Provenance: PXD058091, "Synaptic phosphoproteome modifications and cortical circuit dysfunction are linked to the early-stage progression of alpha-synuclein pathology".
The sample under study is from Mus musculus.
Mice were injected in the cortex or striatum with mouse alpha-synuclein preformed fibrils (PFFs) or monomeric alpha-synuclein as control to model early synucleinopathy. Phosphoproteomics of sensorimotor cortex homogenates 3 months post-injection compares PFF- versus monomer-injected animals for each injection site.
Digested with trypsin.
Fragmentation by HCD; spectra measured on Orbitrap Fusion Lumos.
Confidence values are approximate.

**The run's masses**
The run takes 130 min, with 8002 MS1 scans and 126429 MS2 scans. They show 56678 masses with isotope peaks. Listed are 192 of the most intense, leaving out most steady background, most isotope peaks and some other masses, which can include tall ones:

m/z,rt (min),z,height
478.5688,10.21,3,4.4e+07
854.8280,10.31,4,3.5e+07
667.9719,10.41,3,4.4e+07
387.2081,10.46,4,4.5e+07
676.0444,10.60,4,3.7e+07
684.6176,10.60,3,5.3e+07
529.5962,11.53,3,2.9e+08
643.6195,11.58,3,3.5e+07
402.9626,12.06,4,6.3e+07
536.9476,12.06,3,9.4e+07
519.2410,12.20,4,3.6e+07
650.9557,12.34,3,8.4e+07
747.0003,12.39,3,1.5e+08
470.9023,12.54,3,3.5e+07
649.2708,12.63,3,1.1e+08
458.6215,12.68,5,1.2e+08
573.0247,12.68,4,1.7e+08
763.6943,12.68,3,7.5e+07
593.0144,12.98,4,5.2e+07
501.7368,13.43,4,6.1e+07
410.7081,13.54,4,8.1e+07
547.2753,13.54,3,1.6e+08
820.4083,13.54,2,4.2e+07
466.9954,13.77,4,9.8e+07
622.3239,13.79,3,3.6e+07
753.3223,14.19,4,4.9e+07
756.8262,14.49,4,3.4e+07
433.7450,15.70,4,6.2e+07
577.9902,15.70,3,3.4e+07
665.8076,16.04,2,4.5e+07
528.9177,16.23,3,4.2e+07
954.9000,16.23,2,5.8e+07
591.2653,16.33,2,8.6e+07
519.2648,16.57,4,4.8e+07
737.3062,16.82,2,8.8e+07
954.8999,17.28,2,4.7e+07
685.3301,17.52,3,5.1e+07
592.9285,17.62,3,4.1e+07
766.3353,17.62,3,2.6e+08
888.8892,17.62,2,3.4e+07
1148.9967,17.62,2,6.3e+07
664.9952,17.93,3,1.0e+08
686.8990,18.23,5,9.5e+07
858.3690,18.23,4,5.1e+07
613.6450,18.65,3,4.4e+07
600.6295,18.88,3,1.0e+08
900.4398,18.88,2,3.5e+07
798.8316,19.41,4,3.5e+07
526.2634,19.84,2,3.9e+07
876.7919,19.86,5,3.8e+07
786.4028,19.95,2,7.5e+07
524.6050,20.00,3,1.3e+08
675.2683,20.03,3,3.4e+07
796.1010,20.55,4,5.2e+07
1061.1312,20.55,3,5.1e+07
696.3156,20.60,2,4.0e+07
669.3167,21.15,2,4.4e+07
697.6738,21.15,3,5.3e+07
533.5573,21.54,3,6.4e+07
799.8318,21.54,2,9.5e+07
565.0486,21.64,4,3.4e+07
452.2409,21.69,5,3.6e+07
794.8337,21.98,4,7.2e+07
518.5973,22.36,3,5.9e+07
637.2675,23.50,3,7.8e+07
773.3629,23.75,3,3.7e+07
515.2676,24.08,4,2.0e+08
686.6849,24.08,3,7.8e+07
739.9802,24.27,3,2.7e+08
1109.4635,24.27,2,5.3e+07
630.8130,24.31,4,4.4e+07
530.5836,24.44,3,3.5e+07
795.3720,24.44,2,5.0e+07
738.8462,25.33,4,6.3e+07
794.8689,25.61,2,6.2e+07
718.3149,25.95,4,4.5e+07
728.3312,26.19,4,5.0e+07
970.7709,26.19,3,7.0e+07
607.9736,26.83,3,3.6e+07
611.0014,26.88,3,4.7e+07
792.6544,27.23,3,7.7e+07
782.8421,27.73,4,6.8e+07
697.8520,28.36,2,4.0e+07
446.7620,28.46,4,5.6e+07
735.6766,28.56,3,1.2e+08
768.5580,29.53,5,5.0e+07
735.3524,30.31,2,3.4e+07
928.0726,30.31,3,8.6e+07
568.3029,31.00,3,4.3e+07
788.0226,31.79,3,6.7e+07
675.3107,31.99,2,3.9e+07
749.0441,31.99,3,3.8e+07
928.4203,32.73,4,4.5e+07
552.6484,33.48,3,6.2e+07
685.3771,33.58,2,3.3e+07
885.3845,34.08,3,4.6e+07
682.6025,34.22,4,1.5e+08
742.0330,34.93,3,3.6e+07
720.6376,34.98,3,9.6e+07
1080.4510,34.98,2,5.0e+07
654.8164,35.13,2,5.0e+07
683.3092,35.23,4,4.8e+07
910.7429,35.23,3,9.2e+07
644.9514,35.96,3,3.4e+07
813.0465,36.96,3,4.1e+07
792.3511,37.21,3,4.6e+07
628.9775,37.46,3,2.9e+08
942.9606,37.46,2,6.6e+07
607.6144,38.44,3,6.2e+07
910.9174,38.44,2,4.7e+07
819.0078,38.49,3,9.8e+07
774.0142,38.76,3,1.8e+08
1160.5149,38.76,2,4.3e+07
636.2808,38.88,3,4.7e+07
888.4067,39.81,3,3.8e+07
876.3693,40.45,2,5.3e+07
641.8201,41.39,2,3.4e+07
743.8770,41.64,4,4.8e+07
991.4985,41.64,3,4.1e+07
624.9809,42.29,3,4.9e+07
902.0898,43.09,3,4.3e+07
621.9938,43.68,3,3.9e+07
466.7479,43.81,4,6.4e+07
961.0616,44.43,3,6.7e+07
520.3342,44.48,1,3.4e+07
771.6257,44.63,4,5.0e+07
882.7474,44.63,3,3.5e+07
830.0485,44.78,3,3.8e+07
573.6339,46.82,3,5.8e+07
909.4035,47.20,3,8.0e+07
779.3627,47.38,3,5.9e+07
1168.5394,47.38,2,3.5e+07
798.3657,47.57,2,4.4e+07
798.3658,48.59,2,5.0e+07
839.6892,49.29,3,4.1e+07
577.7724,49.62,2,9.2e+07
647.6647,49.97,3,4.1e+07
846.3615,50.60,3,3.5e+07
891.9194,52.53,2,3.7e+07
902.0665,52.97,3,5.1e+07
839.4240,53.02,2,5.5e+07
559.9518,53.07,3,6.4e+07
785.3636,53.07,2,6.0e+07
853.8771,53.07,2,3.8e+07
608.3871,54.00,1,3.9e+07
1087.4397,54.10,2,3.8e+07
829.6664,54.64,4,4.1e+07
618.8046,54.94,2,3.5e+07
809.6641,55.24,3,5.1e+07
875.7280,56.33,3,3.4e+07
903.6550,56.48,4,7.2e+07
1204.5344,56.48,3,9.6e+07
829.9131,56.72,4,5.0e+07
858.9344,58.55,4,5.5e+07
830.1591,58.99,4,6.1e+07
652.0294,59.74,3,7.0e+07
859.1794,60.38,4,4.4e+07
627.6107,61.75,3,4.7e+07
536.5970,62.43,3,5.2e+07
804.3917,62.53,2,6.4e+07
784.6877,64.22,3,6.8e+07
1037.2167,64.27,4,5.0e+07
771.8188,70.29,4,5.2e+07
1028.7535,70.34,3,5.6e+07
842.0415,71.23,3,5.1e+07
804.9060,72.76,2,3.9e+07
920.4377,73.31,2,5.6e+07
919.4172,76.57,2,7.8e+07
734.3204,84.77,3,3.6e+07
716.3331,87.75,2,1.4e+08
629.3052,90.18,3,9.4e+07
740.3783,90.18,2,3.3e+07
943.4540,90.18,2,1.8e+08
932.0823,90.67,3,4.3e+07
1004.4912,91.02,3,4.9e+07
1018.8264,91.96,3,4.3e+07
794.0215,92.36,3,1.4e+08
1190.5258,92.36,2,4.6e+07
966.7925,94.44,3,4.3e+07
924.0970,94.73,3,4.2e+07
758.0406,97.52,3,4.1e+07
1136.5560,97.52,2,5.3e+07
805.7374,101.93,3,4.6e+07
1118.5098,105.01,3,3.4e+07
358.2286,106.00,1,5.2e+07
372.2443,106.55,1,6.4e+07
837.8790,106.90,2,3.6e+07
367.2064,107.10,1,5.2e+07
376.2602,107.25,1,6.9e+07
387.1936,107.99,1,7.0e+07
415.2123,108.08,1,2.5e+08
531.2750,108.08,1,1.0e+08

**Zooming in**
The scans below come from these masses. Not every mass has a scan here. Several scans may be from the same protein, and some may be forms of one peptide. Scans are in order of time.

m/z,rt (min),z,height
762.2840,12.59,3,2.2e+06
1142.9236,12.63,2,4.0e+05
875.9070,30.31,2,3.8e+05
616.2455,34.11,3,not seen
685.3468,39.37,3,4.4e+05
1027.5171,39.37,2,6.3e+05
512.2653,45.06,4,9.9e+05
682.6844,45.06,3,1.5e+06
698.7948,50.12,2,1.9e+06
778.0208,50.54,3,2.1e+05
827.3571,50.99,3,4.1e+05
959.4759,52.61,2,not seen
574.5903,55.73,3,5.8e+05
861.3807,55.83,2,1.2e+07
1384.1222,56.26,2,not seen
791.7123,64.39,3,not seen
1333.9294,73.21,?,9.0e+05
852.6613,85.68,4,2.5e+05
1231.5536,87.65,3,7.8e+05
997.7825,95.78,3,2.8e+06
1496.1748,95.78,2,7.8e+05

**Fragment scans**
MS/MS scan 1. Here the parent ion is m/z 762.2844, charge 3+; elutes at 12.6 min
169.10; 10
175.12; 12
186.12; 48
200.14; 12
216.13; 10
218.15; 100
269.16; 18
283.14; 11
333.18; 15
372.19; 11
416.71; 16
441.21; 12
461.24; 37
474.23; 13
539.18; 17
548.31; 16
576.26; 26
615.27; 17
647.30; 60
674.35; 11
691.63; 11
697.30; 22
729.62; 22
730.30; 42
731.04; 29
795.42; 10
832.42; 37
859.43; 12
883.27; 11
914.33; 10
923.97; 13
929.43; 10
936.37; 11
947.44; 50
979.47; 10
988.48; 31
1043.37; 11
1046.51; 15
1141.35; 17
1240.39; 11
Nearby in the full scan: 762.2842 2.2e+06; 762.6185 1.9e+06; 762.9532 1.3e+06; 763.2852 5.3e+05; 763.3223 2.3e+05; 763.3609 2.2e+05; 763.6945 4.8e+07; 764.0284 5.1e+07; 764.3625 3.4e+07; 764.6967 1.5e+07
Peptide candidates:
#1 KGT[Phospho]GDC[Carbamidomethyl]S[Phospho]DEEVDGKADGADAK: 0.99
Assignments:
169.10; 10 b2-NH3
175.12; 12 unknown
186.12; 48 b2
200.14; 12 y2-H2O
216.13; 10 unknown
218.15; 100 y2
269.16; 18 b3-H3PO4
283.14; 11 unknown
333.18; 15 y3
372.19; 11 int DGKA
416.71; 16 y9++
441.21; 12 b5-H3PO4
461.24; 37 y5
474.23; 13 y10++
539.18; 17 b5
548.31; 16 unknown
576.26; 26 y6
615.27; 17 unknown
647.30; 60 y7
674.35; 11 unknown
691.63; 11 unknown
697.30; 22 unknown
729.62; 22 precursor-H3PO4+++
730.30; 42 unknown
731.04; 29 unknown
795.42; 10 unknown
832.42; 37 y9
859.43; 12 unknown
883.27; 11 b8-H3PO4
914.33; 10 unknown
923.97; 13 unknown
929.43; 10 y10-H2O
936.37; 11 unknown
947.44; 50 y10
979.47; 10 unknown
988.48; 31 unknown
1043.37; 11 unknown
1046.51; 15 y11
1141.35; 17 b10-H3PO4
1240.39; 11 unknown

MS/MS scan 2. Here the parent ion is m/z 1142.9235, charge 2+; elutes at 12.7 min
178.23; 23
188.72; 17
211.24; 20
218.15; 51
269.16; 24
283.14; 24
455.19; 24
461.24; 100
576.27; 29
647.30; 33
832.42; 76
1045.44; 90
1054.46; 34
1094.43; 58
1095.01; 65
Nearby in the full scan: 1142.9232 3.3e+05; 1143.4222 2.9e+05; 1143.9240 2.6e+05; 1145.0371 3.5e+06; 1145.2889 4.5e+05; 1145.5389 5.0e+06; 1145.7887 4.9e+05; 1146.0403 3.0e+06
The same neutral mass as scan 1, at another charge and at about the same time. Recurring here: that scan's y2, y5, y6, y7 and y9.
Peptide candidates:
#1 KGT[Phospho]GDC[Carbamidomethyl]S[Phospho]DEEVDGKADGADAK: 0.90
Assignments:
178.23; 23 unknown
188.72; 17 unknown
211.24; 20 unknown
218.15; 51 y2
269.16; 24 b3-H3PO4
283.14; 24 unknown
455.19; 24 unknown
461.24; 100 y5
576.27; 29 y6
647.30; 33 y7
832.42; 76 y9
1045.44; 90 unknown
1054.46; 34 unknown
1094.43; 58 unknown
1095.01; 65 unknown

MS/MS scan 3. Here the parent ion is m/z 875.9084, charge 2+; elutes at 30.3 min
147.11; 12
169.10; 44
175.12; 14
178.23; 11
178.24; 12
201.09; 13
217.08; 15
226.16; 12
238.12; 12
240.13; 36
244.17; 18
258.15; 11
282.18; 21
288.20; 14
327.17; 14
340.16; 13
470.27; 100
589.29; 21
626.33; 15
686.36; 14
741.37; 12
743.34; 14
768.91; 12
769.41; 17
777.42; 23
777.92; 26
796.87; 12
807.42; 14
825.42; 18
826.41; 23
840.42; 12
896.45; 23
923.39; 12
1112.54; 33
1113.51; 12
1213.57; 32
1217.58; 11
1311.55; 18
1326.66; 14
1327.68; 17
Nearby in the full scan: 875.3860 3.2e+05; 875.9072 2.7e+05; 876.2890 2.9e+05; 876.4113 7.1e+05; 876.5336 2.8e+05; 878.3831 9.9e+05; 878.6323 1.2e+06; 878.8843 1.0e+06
Peptide candidates:
#1 GTPALTSEAAQSS[Phospho]PPTR: 0.85
#2 GTPALTSEAAQS[Phospho]SPPTR: 0.10
The peaks do not settle the modification site.
Assignments for the leading candidate:
147.11; 12 unknown
169.10; 44 int PA
175.12; 14 y1
178.23; 11 unknown
178.24; 12 unknown
201.09; 13 int EA
217.08; 15 int SE
226.16; 12 unknown
238.12; 12 b3-H2O
240.13; 36 unknown
244.17; 18 unknown
258.15; 11 unknown
282.18; 21 int PAL
288.20; 14 unknown
327.17; 14 b4
340.16; 13 unknown
470.27; 100 y4
589.29; 21 unknown
626.33; 15 y6-H3PO4
686.36; 14 unknown
741.37; 12 unknown
743.34; 14 unknown
768.91; 12 unknown
769.41; 17 unknown
777.42; 23 unknown
777.92; 26 unknown
796.87; 12 y15++
807.42; 14 unknown
825.42; 18 y8-H3PO4
826.41; 23 unknown
840.42; 12 unknown
896.45; 23 y9-H3PO4
923.39; 12 unknown
1112.54; 33 y11-H3PO4
1113.51; 12 unknown
1213.57; 32 y12-H3PO4
1217.58; 11 unknown
1311.55; 18 y12
1326.66; 14 y13-H3PO4
1327.68; 17 y13-H3PO4 13C

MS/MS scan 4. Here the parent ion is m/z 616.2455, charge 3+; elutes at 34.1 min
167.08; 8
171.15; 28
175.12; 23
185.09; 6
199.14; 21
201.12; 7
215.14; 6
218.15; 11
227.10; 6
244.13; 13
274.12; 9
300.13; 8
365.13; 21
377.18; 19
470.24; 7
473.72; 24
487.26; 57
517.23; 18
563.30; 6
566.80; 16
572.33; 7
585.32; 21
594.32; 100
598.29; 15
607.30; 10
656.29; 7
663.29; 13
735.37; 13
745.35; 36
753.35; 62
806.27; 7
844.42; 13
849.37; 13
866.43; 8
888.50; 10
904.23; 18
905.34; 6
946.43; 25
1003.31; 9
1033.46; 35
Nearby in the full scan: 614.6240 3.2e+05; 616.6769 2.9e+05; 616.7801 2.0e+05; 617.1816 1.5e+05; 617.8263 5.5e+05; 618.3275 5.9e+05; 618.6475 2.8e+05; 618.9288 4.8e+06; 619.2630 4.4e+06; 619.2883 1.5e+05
Peptide candidates:
#1 VPS[Phospho]S[Phospho]DEEVVEEPQSR: 0.90
Assignments:
167.08; 8 unknown
171.15; 28 unknown
175.12; 23 y1
185.09; 6 unknown
199.14; 21 unknown
201.12; 7 unknown
215.14; 6 unknown
218.15; 11 unknown
227.10; 6 unknown
244.13; 13 y4++
274.12; 9 unknown
300.13; 8 unknown
365.13; 21 unknown
377.18; 19 unknown
470.24; 7 y4-NH3
473.72; 24 unknown
487.26; 57 y4
517.23; 18 unknown
563.30; 6 unknown
566.80; 16 unknown
572.33; 7 unknown
585.32; 21 unknown
594.32; 100 unknown
598.29; 15 y5-H2O
607.30; 10 unknown
656.29; 7 unknown
663.29; 13 unknown
735.37; 13 unknown
745.35; 36 y6
753.35; 62 unknown
806.27; 7 b7-H3PO4
844.42; 13 y7
849.37; 13 unknown
866.43; 8 unknown
888.50; 10 unknown
904.23; 18 b7
905.34; 6 unknown
946.43; 25 unknown
1003.31; 9 b8
1033.46; 35 unknown
Probably co-isolated: VVSPWNSEDAK (2+), giving b2 199.14, y2 218.15, y6 663.29, y7 849.37, y8 946.43, y9 1033.46

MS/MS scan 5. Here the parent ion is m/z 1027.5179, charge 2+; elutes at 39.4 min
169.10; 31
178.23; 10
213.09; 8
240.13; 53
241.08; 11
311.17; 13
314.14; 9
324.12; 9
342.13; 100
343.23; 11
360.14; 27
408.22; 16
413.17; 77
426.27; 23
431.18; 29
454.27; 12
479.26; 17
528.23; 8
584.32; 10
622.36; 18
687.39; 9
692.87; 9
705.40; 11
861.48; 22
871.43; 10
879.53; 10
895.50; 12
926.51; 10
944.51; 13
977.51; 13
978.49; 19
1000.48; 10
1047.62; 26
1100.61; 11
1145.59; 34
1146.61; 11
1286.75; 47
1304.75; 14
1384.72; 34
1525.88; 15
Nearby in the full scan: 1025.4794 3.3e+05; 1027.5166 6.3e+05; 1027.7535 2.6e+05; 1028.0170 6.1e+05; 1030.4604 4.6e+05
Peptide candidates:
#1 [Acetyl]-SETAPAAPAAPAPVEKT[Phospho]PVK: 0.90
Assignments:
169.10; 31 int AP
178.23; 10 unknown
213.09; 8 unknown
240.13; 53 int APA
241.08; 11 b2-H2O
311.17; 13 int APAA
314.14; 9 unknown
324.12; 9 unknown
342.13; 100 b3-H2O
343.23; 11 y3
360.14; 27 b3
408.22; 16 int PAAPA
413.17; 77 b4-H2O
426.27; 23 y4-H3PO4
431.18; 29 b4
454.27; 12 int PVEK
479.26; 17 int PAAPAA
528.23; 8 b5
584.32; 10 unknown
622.36; 18 int PAPVEK
687.39; 9 unknown
692.87; 9 y13++
705.40; 11 unknown
861.48; 22 unknown
871.43; 10 unknown
879.53; 10 y8-H3PO4
895.50; 12 unknown
926.51; 10 unknown
944.51; 13 unknown
977.51; 13 y8
978.49; 19 unknown
1000.48; 10 unknown
1047.62; 26 y10-H3PO4
1100.61; 11 unknown
1145.59; 34 y10
1146.61; 11 unknown
1286.75; 47 y13-H3PO4
1304.75; 14 unknown
1384.72; 34 y13
1525.88; 15 y16-H3PO4

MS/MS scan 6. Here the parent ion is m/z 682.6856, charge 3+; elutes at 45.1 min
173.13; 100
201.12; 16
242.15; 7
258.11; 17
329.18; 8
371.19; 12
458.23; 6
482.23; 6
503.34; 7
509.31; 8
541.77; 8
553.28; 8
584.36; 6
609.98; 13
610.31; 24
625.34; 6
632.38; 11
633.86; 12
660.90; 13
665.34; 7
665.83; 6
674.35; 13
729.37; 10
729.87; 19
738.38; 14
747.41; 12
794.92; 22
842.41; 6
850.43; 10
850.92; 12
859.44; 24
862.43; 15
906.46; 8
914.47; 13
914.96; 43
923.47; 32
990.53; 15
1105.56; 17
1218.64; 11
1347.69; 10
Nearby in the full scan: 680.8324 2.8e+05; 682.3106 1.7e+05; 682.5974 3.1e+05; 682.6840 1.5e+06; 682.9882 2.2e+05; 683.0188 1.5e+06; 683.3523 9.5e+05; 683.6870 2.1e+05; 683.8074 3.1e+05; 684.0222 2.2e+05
Peptide candidates:
#1 SIQEIQELDKDDESLRK: 0.99
Assignments:
173.13; 100 a2
201.12; 16 b2
242.15; 7 int IQ
258.11; 17 int QE
329.18; 8 b3
371.19; 12 int IQE
458.23; 6 b4
482.23; 6 unknown
503.34; 7 y4
509.31; 8 unknown
541.77; 8 unknown
553.28; 8 y9++
584.36; 6 unknown
609.98; 13 unknown
610.31; 24 unknown
625.34; 6 unknown
632.38; 11 y5
633.86; 12 unknown
660.90; 13 unknown
665.34; 7 y11-H2O++
665.83; 6 y11-NH3++
674.35; 13 y11++
729.37; 10 y12-H2O++
729.87; 19 y12-NH3++
738.38; 14 y12++
747.41; 12 y6
794.92; 22 y13++
842.41; 6 unknown
850.43; 10 y14-H2O++
850.92; 12 y14-NH3++
859.44; 24 y14++
862.43; 15 y7
906.46; 8 unknown
914.47; 13 y15-H2O++
914.96; 43 y15-NH3++
923.47; 32 y15++
990.53; 15 y8
1105.56; 17 y9
1218.64; 11 y10
1347.69; 10 y11

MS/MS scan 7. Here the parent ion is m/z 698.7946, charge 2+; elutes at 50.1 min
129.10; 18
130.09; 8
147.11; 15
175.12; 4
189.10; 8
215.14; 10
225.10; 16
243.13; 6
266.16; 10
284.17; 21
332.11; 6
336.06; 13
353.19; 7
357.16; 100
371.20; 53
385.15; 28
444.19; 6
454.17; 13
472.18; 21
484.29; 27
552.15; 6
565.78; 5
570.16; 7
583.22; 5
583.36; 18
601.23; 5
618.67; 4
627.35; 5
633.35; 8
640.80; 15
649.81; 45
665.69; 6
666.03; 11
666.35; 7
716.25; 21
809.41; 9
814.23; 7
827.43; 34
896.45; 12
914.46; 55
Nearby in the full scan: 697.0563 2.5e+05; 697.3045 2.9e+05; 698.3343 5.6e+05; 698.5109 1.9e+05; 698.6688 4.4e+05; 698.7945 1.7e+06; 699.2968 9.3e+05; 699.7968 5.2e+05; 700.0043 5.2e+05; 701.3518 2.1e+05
Peptide candidates:
#1 [Gln->pyro-Glu]-QGS[Phospho]FSEDVISHK: 0.95
Assignments:
129.10; 18 y1-H2O
130.09; 8 y1-NH3
147.11; 15 y1
175.12; 4 unknown
189.10; 8 unknown
215.14; 10 unknown
225.10; 16 int SH
243.13; 6 unknown
266.16; 10 y2-H2O
284.17; 21 y2
332.11; 6 int SED
336.06; 13 b3
353.19; 7 y3-H2O
357.16; 100 unknown
371.20; 53 y3
385.15; 28 b4-H3PO4
444.19; 6 unknown
454.17; 13 unknown
472.18; 21 b5-H3PO4
484.29; 27 y4
552.15; 6 b5-H2O
565.78; 5 y10-H3PO4++
570.16; 7 b5
583.22; 5 unknown
583.36; 18 y5
601.23; 5 b6-H3PO4
618.67; 4 unknown
627.35; 5 unknown
633.35; 8 unknown
640.80; 15 unknown
649.81; 45 precursor-H3PO4++
665.69; 6 unknown
666.03; 11 unknown
666.35; 7 unknown
716.25; 21 b7-H3PO4
809.41; 9 y7-H2O
814.23; 7 b7
827.43; 34 y7
896.45; 12 y8-H2O
914.46; 55 y8

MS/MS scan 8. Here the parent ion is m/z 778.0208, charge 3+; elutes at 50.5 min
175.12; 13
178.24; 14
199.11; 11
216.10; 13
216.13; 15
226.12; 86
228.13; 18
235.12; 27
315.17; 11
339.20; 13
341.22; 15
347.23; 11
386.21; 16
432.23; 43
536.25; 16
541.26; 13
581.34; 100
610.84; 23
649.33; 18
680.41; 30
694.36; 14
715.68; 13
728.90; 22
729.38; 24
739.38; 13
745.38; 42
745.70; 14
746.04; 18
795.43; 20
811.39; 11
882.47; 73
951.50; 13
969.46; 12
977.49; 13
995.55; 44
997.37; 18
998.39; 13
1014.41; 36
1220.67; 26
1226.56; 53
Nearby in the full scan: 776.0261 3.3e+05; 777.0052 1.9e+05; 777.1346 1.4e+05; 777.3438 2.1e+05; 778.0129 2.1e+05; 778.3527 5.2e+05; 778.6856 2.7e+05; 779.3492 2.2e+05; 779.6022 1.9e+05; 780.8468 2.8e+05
Peptide candidates:
#1 LNSQES[Phospho]DEEPQISDVPHISK: 0.55
#2 LNS[Phospho]QESDEEPQISDVPHISK: 0.35
The peaks do not settle the modification site.
Assignments for the leading candidate:
175.12; 13 unknown
178.24; 14 unknown
199.11; 11 unknown
216.10; 13 int SQ
216.13; 15 y2-H2O
226.12; 86 int PQ
228.13; 18 b2
235.12; 27 int PH
315.17; 11 b3
339.20; 13 int PQI
341.22; 15 unknown
347.23; 11 y3
386.21; 16 unknown
432.23; 43 unknown
536.25; 16 unknown
541.26; 13 int PQISD
581.34; 100 y5
610.84; 23 y11++
649.33; 18 unknown
680.41; 30 y6
694.36; 14 unknown
715.68; 13 unknown
728.90; 22 unknown
729.38; 24 unknown
739.38; 13 unknown
745.38; 42 unknown
745.70; 14 unknown
746.04; 18 unknown
795.43; 20 y7
811.39; 11 unknown
882.47; 73 y8
951.50; 13 unknown
969.46; 12 unknown
977.49; 13 unknown
995.55; 44 y9
997.37; 18 unknown
998.39; 13 unknown
1014.41; 36 b9-H3PO4
1220.67; 26 y11
1226.56; 53 unknown

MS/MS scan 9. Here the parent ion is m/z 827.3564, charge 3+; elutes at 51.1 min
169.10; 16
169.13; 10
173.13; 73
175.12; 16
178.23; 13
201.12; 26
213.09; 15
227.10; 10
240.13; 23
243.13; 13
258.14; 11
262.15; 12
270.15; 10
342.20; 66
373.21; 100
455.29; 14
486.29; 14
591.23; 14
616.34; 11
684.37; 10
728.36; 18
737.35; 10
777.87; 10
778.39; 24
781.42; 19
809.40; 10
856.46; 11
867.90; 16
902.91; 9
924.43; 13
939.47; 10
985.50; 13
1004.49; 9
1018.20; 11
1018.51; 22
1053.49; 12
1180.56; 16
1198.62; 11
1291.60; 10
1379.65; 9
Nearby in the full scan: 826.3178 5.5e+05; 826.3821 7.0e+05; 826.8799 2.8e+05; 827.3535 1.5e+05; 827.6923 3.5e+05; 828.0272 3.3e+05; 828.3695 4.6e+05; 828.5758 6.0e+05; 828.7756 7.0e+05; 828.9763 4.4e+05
Peptide candidates:
#1 SLSSGFS[Phospho]PEEAQQQDEEFEKK: 0.60
#2 SLS[Phospho]SGFSPEEAQQQDEEFEKK: 0.15
#3 SLSS[Phospho]GFSPEEAQQQDEEFEKK: 0.10
#4 other: 0.15
The peaks do not settle the modification site.
Assignments for the leading candidate:
169.10; 16 unknown
169.13; 10 unknown
173.13; 73 a2
175.12; 16 unknown
178.23; 13 unknown
201.12; 26 b2
213.09; 15 unknown
227.10; 10 unknown
240.13; 23 unknown
243.13; 13 unknown
258.14; 11 unknown
262.15; 12 unknown
270.15; 10 b3-H2O
342.20; 66 unknown
373.21; 100 unknown
455.29; 14 unknown
486.29; 14 unknown
591.23; 14 unknown
616.34; 11 unknown
684.37; 10 unknown
728.36; 18 unknown
737.35; 10 unknown
777.87; 10 unknown
778.39; 24 unknown
781.42; 19 unknown
809.40; 10 y6
856.46; 11 unknown
867.90; 16 y14++
902.91; 9 unknown
924.43; 13 y7
939.47; 10 unknown
985.50; 13 unknown
1004.49; 9 unknown
1018.20; 11 unknown
1018.51; 22 unknown
1053.49; 12 unknown
1180.56; 16 y9
1198.62; 11 unknown
1291.60; 10 y10-NH3
1379.65; 9 y11

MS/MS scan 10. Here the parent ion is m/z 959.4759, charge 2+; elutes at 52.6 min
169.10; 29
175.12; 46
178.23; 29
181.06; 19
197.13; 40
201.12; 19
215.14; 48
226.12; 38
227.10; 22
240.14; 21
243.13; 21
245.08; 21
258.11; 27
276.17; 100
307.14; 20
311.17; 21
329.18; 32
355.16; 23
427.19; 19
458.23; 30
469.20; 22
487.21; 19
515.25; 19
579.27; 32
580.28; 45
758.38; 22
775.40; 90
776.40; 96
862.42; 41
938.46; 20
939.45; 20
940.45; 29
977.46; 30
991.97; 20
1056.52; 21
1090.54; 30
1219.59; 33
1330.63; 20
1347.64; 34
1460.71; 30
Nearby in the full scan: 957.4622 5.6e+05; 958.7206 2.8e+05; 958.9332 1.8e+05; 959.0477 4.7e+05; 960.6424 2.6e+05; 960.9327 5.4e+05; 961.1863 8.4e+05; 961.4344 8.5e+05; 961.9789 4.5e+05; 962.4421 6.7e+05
Against scan 6, the neutral mass is about 128.10 Da lighter. Recurring here: scan 6's b2, b3 and b4. Moved by the same mass: that scan's y8 to 862.42 (y7 here), y9 to 977.46 (y8 here), y10 to 1090.54 (y9 here), y11 to 1219.59 (y10 here).
Peptide candidates:
#1 SIQEIQELDKDDESLR: 0.99
Assignments:
169.10; 29 unknown
175.12; 46 y1
178.23; 29 unknown
181.06; 19 unknown
197.13; 40 unknown
201.12; 19 b2
215.14; 48 unknown
226.12; 38 unknown
227.10; 22 unknown
240.14; 21 unknown
243.13; 21 unknown
245.08; 21 unknown
258.11; 27 unknown
276.17; 100 unknown
307.14; 20 unknown
311.17; 21 b3-H2O
329.18; 32 b3
355.16; 23 unknown
427.19; 19 unknown
458.23; 30 b4
469.20; 22 unknown
487.21; 19 unknown
515.25; 19 unknown
579.27; 32 unknown
580.28; 45 unknown
758.38; 22 unknown
775.40; 90 unknown
776.40; 96 unknown
862.42; 41 y7
938.46; 20 unknown
939.45; 20 unknown
940.45; 29 unknown
977.46; 30 y8
991.97; 20 unknown
1056.52; 21 b9
1090.54; 30 y9
1219.59; 33 y10
1330.63; 20 y11-NH3
1347.64; 34 y11
1460.71; 30 y12

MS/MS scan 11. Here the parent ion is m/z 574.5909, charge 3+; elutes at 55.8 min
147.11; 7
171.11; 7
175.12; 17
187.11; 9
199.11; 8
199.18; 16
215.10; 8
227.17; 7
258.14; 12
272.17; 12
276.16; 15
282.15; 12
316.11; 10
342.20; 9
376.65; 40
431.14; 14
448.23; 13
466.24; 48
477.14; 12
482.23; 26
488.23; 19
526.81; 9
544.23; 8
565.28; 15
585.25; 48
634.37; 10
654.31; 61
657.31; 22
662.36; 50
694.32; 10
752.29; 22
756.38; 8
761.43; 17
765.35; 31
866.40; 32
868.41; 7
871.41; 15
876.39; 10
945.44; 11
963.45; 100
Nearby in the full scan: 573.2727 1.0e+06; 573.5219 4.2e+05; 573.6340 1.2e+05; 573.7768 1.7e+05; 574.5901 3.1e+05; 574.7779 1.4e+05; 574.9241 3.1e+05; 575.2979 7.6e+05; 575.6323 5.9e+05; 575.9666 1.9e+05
Peptide candidates:
#1 LLDAEDVDVPS[Phospho]PDEK: 0.99
Assignments:
147.11; 7 y1
171.11; 7 unknown
175.12; 17 unknown
187.11; 9 unknown
199.11; 8 unknown
199.18; 16 a2
215.10; 8 unknown
227.17; 7 b2
258.14; 12 y2-H2O
272.17; 12 unknown
276.16; 15 y2
282.15; 12 unknown
316.11; 10 int DAE
342.20; 9 b3
376.65; 40 y6++
431.14; 14 int DAED
448.23; 13 unknown
466.24; 48 unknown
477.14; 12 int PS[Phospho]PD
482.23; 26 unknown
488.23; 19 y4
526.81; 9 unknown
544.23; 8 unknown
565.28; 15 unknown
585.25; 48 unknown
634.37; 10 unknown
654.31; 61 y6-H3PO4
657.31; 22 b6
662.36; 50 unknown
694.32; 10 unknown
752.29; 22 y6
756.38; 8 b7
761.43; 17 unknown
765.35; 31 unknown
866.40; 32 unknown
868.41; 7 y8-H3PO4
871.41; 15 b8
876.39; 10 unknown
945.44; 11 unknown
963.45; 100 unknown
Probably co-isolated: HGGTIPVVPTAEFQDR (3+), giving y1 175.12, b5 466.24, y4 565.28, b7 662.36, y5 694.32, b8 761.43, y6 765.35, y7 866.40, y8 963.45

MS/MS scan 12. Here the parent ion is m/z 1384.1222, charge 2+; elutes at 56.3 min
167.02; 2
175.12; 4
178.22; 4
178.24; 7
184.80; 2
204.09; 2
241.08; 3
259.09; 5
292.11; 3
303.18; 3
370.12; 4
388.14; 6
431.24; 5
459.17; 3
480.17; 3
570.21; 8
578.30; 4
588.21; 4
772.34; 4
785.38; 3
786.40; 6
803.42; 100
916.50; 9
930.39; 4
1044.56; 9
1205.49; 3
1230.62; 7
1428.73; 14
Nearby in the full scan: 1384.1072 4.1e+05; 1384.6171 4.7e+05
Peptide candidates:
#1 EAEEELAASGGQS[Phospho]PTGEQIPQFQQR: 0.90
#2 EAEEELAAS[Phospho]GGQSPTGEQIPQFQQR: 0.05
The peaks do not settle the modification site.
Assignments for the leading candidate:
167.02; 2 unknown
175.12; 4 y1
178.22; 4 unknown
178.24; 7 unknown
184.80; 2 unknown
204.09; 2 unknown
241.08; 3 int EE-H2O
259.09; 5 int EE
292.11; 3 unknown
303.18; 3 y2
370.12; 4 unknown
388.14; 6 unknown
431.24; 5 y3
459.17; 3 b4
480.17; 3 unknown
570.21; 8 b5-H2O
578.30; 4 y4
588.21; 4 b5
772.34; 4 b7
785.38; 3 unknown
786.40; 6 y6-NH3
803.42; 100 y6
916.50; 9 y7
930.39; 4 b9
1044.56; 9 y8
1205.49; 3 unknown
1230.62; 7 y10
1428.73; 14 y12

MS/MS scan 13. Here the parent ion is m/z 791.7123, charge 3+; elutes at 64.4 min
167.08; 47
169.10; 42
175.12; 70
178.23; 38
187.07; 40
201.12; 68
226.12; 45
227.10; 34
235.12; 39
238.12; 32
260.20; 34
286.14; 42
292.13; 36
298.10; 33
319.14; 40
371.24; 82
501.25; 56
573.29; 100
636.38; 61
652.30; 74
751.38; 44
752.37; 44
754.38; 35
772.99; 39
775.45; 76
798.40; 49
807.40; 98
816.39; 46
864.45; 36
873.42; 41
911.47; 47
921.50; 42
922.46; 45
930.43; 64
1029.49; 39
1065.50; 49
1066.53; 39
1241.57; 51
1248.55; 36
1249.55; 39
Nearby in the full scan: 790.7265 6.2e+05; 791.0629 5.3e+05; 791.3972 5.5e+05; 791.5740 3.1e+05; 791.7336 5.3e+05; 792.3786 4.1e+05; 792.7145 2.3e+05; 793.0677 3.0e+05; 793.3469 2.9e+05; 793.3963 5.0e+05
Peptide candidates:
#1 HSLGQEVIGIGGSQDES[Phospho]EVPVR: 0.70
#2 HSLGQEVIGIGGS[Phospho]QDESEVPVR: 0.20
The peaks do not settle the modification site.
Assignments for the leading candidate:
167.08; 47 unknown
169.10; 42 unknown
175.12; 70 y1
178.23; 38 unknown
187.07; 40 unknown
201.12; 68 unknown
226.12; 45 unknown
227.10; 34 unknown
235.12; 39 unknown
238.12; 32 unknown
260.20; 34 unknown
286.14; 42 unknown
292.13; 36 unknown
298.10; 33 unknown
319.14; 40 unknown
371.24; 82 y3
501.25; 56 unknown
573.29; 100 unknown
636.38; 61 unknown
652.30; 74 b6
751.38; 44 b7
752.37; 44 unknown
754.38; 35 unknown
772.99; 39 unknown
775.45; 76 unknown
798.40; 49 unknown
807.40; 98 unknown
816.39; 46 unknown
864.45; 36 b8
873.42; 41 unknown
911.47; 47 unknown
921.50; 42 b9
922.46; 45 unknown
930.43; 64 unknown
1029.49; 39 unknown
1065.50; 49 unknown
1066.53; 39 unknown
1241.57; 51 y12-H3PO4
1248.55; 36 unknown
1249.55; 39 unknown

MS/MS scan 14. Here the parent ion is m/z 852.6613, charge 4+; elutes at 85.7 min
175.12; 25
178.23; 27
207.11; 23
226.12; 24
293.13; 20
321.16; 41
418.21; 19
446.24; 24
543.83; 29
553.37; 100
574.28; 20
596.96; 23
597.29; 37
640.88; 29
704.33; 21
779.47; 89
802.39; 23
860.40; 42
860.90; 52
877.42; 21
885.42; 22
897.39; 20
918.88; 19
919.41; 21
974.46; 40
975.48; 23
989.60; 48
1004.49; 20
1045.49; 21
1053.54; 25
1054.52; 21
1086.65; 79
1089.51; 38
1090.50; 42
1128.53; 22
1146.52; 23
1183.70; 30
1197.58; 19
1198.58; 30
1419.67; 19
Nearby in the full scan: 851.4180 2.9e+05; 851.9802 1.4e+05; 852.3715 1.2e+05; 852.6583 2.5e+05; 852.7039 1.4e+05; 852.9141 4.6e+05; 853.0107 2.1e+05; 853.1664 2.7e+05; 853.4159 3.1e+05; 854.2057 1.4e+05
Peptide candidates:
#1 YSVHSIDTAATSTT[Phospho]PPGS[Phospho]PPPPPPLPEPPVLK: 0.50
#2 YSVHSIDTAATS[Phospho]TTPPGS[Phospho]PPPPPPLPEPPVLK: 0.10
#3 YSVHSIDTAATST[Phospho]TPPGS[Phospho]PPPPPPLPEPPVLK: 0.10
#4 YSVHSIDTAATS[Phospho]TT[Phospho]PPGSPPPPPPLPEPPVLK: 0.05
#5 other: 0.25
The peaks do not settle the modification site.
Assignments for the leading candidate:
175.12; 25 unknown
178.23; 27 unknown
207.11; 23 unknown
226.12; 24 unknown
293.13; 20 unknown
321.16; 41 unknown
418.21; 19 unknown
446.24; 24 unknown
543.83; 29 y10++
553.37; 100 y5
574.28; 20 unknown
596.96; 23 unknown
597.29; 37 unknown
640.88; 29 y12++
704.33; 21 unknown
779.47; 89 y7
802.39; 23 unknown
860.40; 42 unknown
860.90; 52 unknown
877.42; 21 unknown
885.42; 22 b8-H2O
897.39; 20 unknown
918.88; 19 unknown
919.41; 21 unknown
974.46; 40 b9
975.48; 23 unknown
989.60; 48 y9
1004.49; 20 unknown
1045.49; 21 b10
1053.54; 25 unknown
1054.52; 21 unknown
1086.65; 79 y10
1089.51; 38 unknown
1090.50; 42 unknown
1128.53; 22 b11-H2O
1146.52; 23 unknown
1183.70; 30 y11
1197.58; 19 unknown
1198.58; 30 unknown
1419.67; 19 unknown

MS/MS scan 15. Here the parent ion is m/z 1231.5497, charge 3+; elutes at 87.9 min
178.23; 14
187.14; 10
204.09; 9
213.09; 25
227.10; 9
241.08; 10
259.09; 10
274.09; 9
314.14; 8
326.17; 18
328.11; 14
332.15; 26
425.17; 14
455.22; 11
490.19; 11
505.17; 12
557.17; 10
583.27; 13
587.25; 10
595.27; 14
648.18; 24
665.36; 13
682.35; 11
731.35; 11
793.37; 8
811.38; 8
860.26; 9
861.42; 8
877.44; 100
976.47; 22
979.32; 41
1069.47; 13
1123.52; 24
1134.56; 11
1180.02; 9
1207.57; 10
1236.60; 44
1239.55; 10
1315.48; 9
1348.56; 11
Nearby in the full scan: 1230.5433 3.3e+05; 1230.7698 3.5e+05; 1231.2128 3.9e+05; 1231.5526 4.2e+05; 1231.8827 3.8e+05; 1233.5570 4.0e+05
Peptide candidates:
#1 GTSVMVTHYFLPPDDAVQS[Phospho]DDDSGTVPDYNQLK isolated at M+1: 0.25
#2 GTSVMVTHYFLPPDDAVQSDDDS[Phospho]GTVPDYNQLK isolated at M+1: 0.25
#3 GTSVMVTHYFLPPDDAVQSDDDSGT[Phospho]VPDYNQLK isolated at M+1: 0.10
#4 other: 0.40
The peaks do not settle the modification site.
Assignments for the leading candidate:
178.23; 14 unknown
187.14; 10 unknown
204.09; 9 unknown
213.09; 25 unknown
227.10; 9 unknown
241.08; 10 unknown
259.09; 10 unknown
274.09; 9 unknown
314.14; 8 unknown
326.17; 18 unknown
328.11; 14 int PDD
332.15; 26 unknown
425.17; 14 int PPDD
455.22; 11 unknown
490.19; 11 int PDYN
505.17; 12 unknown
557.17; 10 unknown
583.27; 13 unknown
587.25; 10 unknown
595.27; 14 int PPDDAV
648.18; 24 unknown
665.36; 13 y5
682.35; 11 unknown
731.35; 11 unknown
793.37; 8 unknown
811.38; 8 unknown
860.26; 9 unknown
861.42; 8 unknown
877.44; 100 y7
976.47; 22 b9
979.32; 41 unknown
1069.47; 13 unknown
1123.52; 24 b10
1134.56; 11 y10
1180.02; 9 unknown
1207.57; 10 unknown
1236.60; 44 b11
1239.55; 10 unknown
1315.48; 9 unknown
1348.56; 11 unknown

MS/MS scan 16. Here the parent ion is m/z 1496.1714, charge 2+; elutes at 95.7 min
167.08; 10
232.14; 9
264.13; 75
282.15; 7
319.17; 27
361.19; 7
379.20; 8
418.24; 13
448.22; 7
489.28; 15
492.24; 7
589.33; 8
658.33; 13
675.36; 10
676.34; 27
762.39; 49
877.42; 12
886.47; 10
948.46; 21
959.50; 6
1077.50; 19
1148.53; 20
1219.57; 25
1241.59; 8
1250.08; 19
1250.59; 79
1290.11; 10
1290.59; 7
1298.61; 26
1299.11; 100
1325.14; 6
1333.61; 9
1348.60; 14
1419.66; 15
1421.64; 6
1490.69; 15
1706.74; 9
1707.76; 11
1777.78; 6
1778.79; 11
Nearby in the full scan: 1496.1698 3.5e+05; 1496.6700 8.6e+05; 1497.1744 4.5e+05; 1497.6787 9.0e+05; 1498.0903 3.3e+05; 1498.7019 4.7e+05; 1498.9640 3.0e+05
Peptide candidates:
#1 LDS[Phospho]PPPSPITEASEAAEAAEADSWAVSGR: 0.95
#2 LDSPPPS[Phospho]PITEASEAAEAAEADSWAVSGR: 0.05
The peaks do not settle the modification site.
Assignments for the leading candidate:
167.08; 10 unknown
232.14; 9 y2
264.13; 75 int PPS-H2O
282.15; 7 int PPS
319.17; 27 y3
361.19; 7 unknown
379.20; 8 int PPPS
418.24; 13 y4
448.22; 7 unknown
489.28; 15 y5
492.24; 7 b5-H3PO4
589.33; 8 unknown
658.33; 13 y6-NH3
675.36; 10 y6
676.34; 27 b7-H3PO4
762.39; 49 y7
877.42; 12 y8
886.47; 10 b9-H3PO4
948.46; 21 y9
959.50; 6 unknown
1077.50; 19 y10
1148.53; 20 y11
1219.57; 25 y12
1241.59; 8 unknown
1250.08; 19 y25++
1250.59; 79 unknown
1290.11; 10 y26-NH3++
1290.59; 7 unknown
1298.61; 26 y26++
1299.11; 100 unknown
1325.14; 6 unknown
1333.61; 9 unknown
1348.60; 14 y13
1419.66; 15 y14
1421.64; 6 unknown
1490.69; 15 y15
1706.74; 9 unknown
1707.76; 11 unknown
1777.78; 6 unknown
1778.79; 11 unknown

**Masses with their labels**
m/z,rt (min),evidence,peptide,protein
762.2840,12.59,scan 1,KGT[Phospho]GDC[Carbamidomethyl]S[Phospho]DEEVDGKADGADAK,Myh9
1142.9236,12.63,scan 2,KGT[Phospho]GDC[Carbamidomethyl]S[Phospho]DEEVDGKADGADAK,Myh9
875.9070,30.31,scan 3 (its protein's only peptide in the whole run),GTPALTSEAAQSS[Phospho]PPTR (site uncertain),Radil (rests on one peptide)
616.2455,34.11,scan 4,VPS[Phospho]S[Phospho]DEEVVEEPQSR,Tnks1bp1
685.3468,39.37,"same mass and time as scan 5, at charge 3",[Acetyl]-SETAPAAPAAPAPVEKT[Phospho]PVK,H1-3
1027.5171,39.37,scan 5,[Acetyl]-SETAPAAPAAPAPVEKT[Phospho]PVK,H1-3
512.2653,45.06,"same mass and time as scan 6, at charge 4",SIQEIQELDKDDESLRK,Arhgdia
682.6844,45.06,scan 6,SIQEIQELDKDDESLRK,Arhgdia
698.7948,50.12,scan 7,[Gln->pyro-Glu]-QGS[Phospho]FSEDVISHK,Macf1
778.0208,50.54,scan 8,LNSQES[Phospho]DEEPQISDVPHISK (site uncertain),Macf1
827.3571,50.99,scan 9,SLSSGFS[Phospho]PEEAQQQDEEFEKK (site uncertain),Tnks1bp1
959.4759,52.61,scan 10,SIQEIQELDKDDESLR,Arhgdia
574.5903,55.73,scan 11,LLDAEDVDVPS[Phospho]PDEK,Macf1
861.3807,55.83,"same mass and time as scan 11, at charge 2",LLDAEDVDVPS[Phospho]PDEK,Macf1
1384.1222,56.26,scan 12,EAEEELAASGGQS[Phospho]PTGEQIPQFQQR (site uncertain),Macf1
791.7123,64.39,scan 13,HSLGQEVIGIGGSQDES[Phospho]EVPVR (site uncertain),Tnks1bp1
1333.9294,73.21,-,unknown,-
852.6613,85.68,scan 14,YSVHSIDTAATSTT[Phospho]PPGS[Phospho]PPPPPPLPEPPVLK (uncertain),"Dido1, if the peptide is right"
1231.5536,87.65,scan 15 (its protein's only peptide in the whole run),GTSVMVTHYFLPPDDAVQS[Phospho]DDDSGTVPDYNQLK isolated at M+1 (only a guess),"Hcfc1, if the peptide is right (rests on one peptide)"
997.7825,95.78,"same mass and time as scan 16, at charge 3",LDS[Phospho]PPPSPITEASEAAEAAEADSWAVSGR (site uncertain),Tnks1bp1
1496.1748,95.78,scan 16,LDS[Phospho]PPPSPITEASEAAEAAEADSWAVSGR (site uncertain),Tnks1bp1

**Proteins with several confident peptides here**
- Scans 4, 9, 13 and 16: 4 peptides of 182 kDa tankyrase-1-binding protein (Tnks1bp1, P58871). These scans cover residues 494-522, 795-816, 974-994 and 1609-1623 of its 1720 residues.
- Scans 6 and 10: 2 peptides of Rho GDP-dissociation inhibitor 1 (Arhgdia, Q99PT1). These scans cover residues 34-50 of its 204 residues.
- Scans 7, 8, 11 and 12: 4 peptides of Microtubule-actin cross-linking factor 1, isoforms 1/2/3/4 (Macf1, Q9QXZ0). These scans cover residues 270-284, 3080-3099, 3887-3898 and 5539-5563 of its 7354 residues.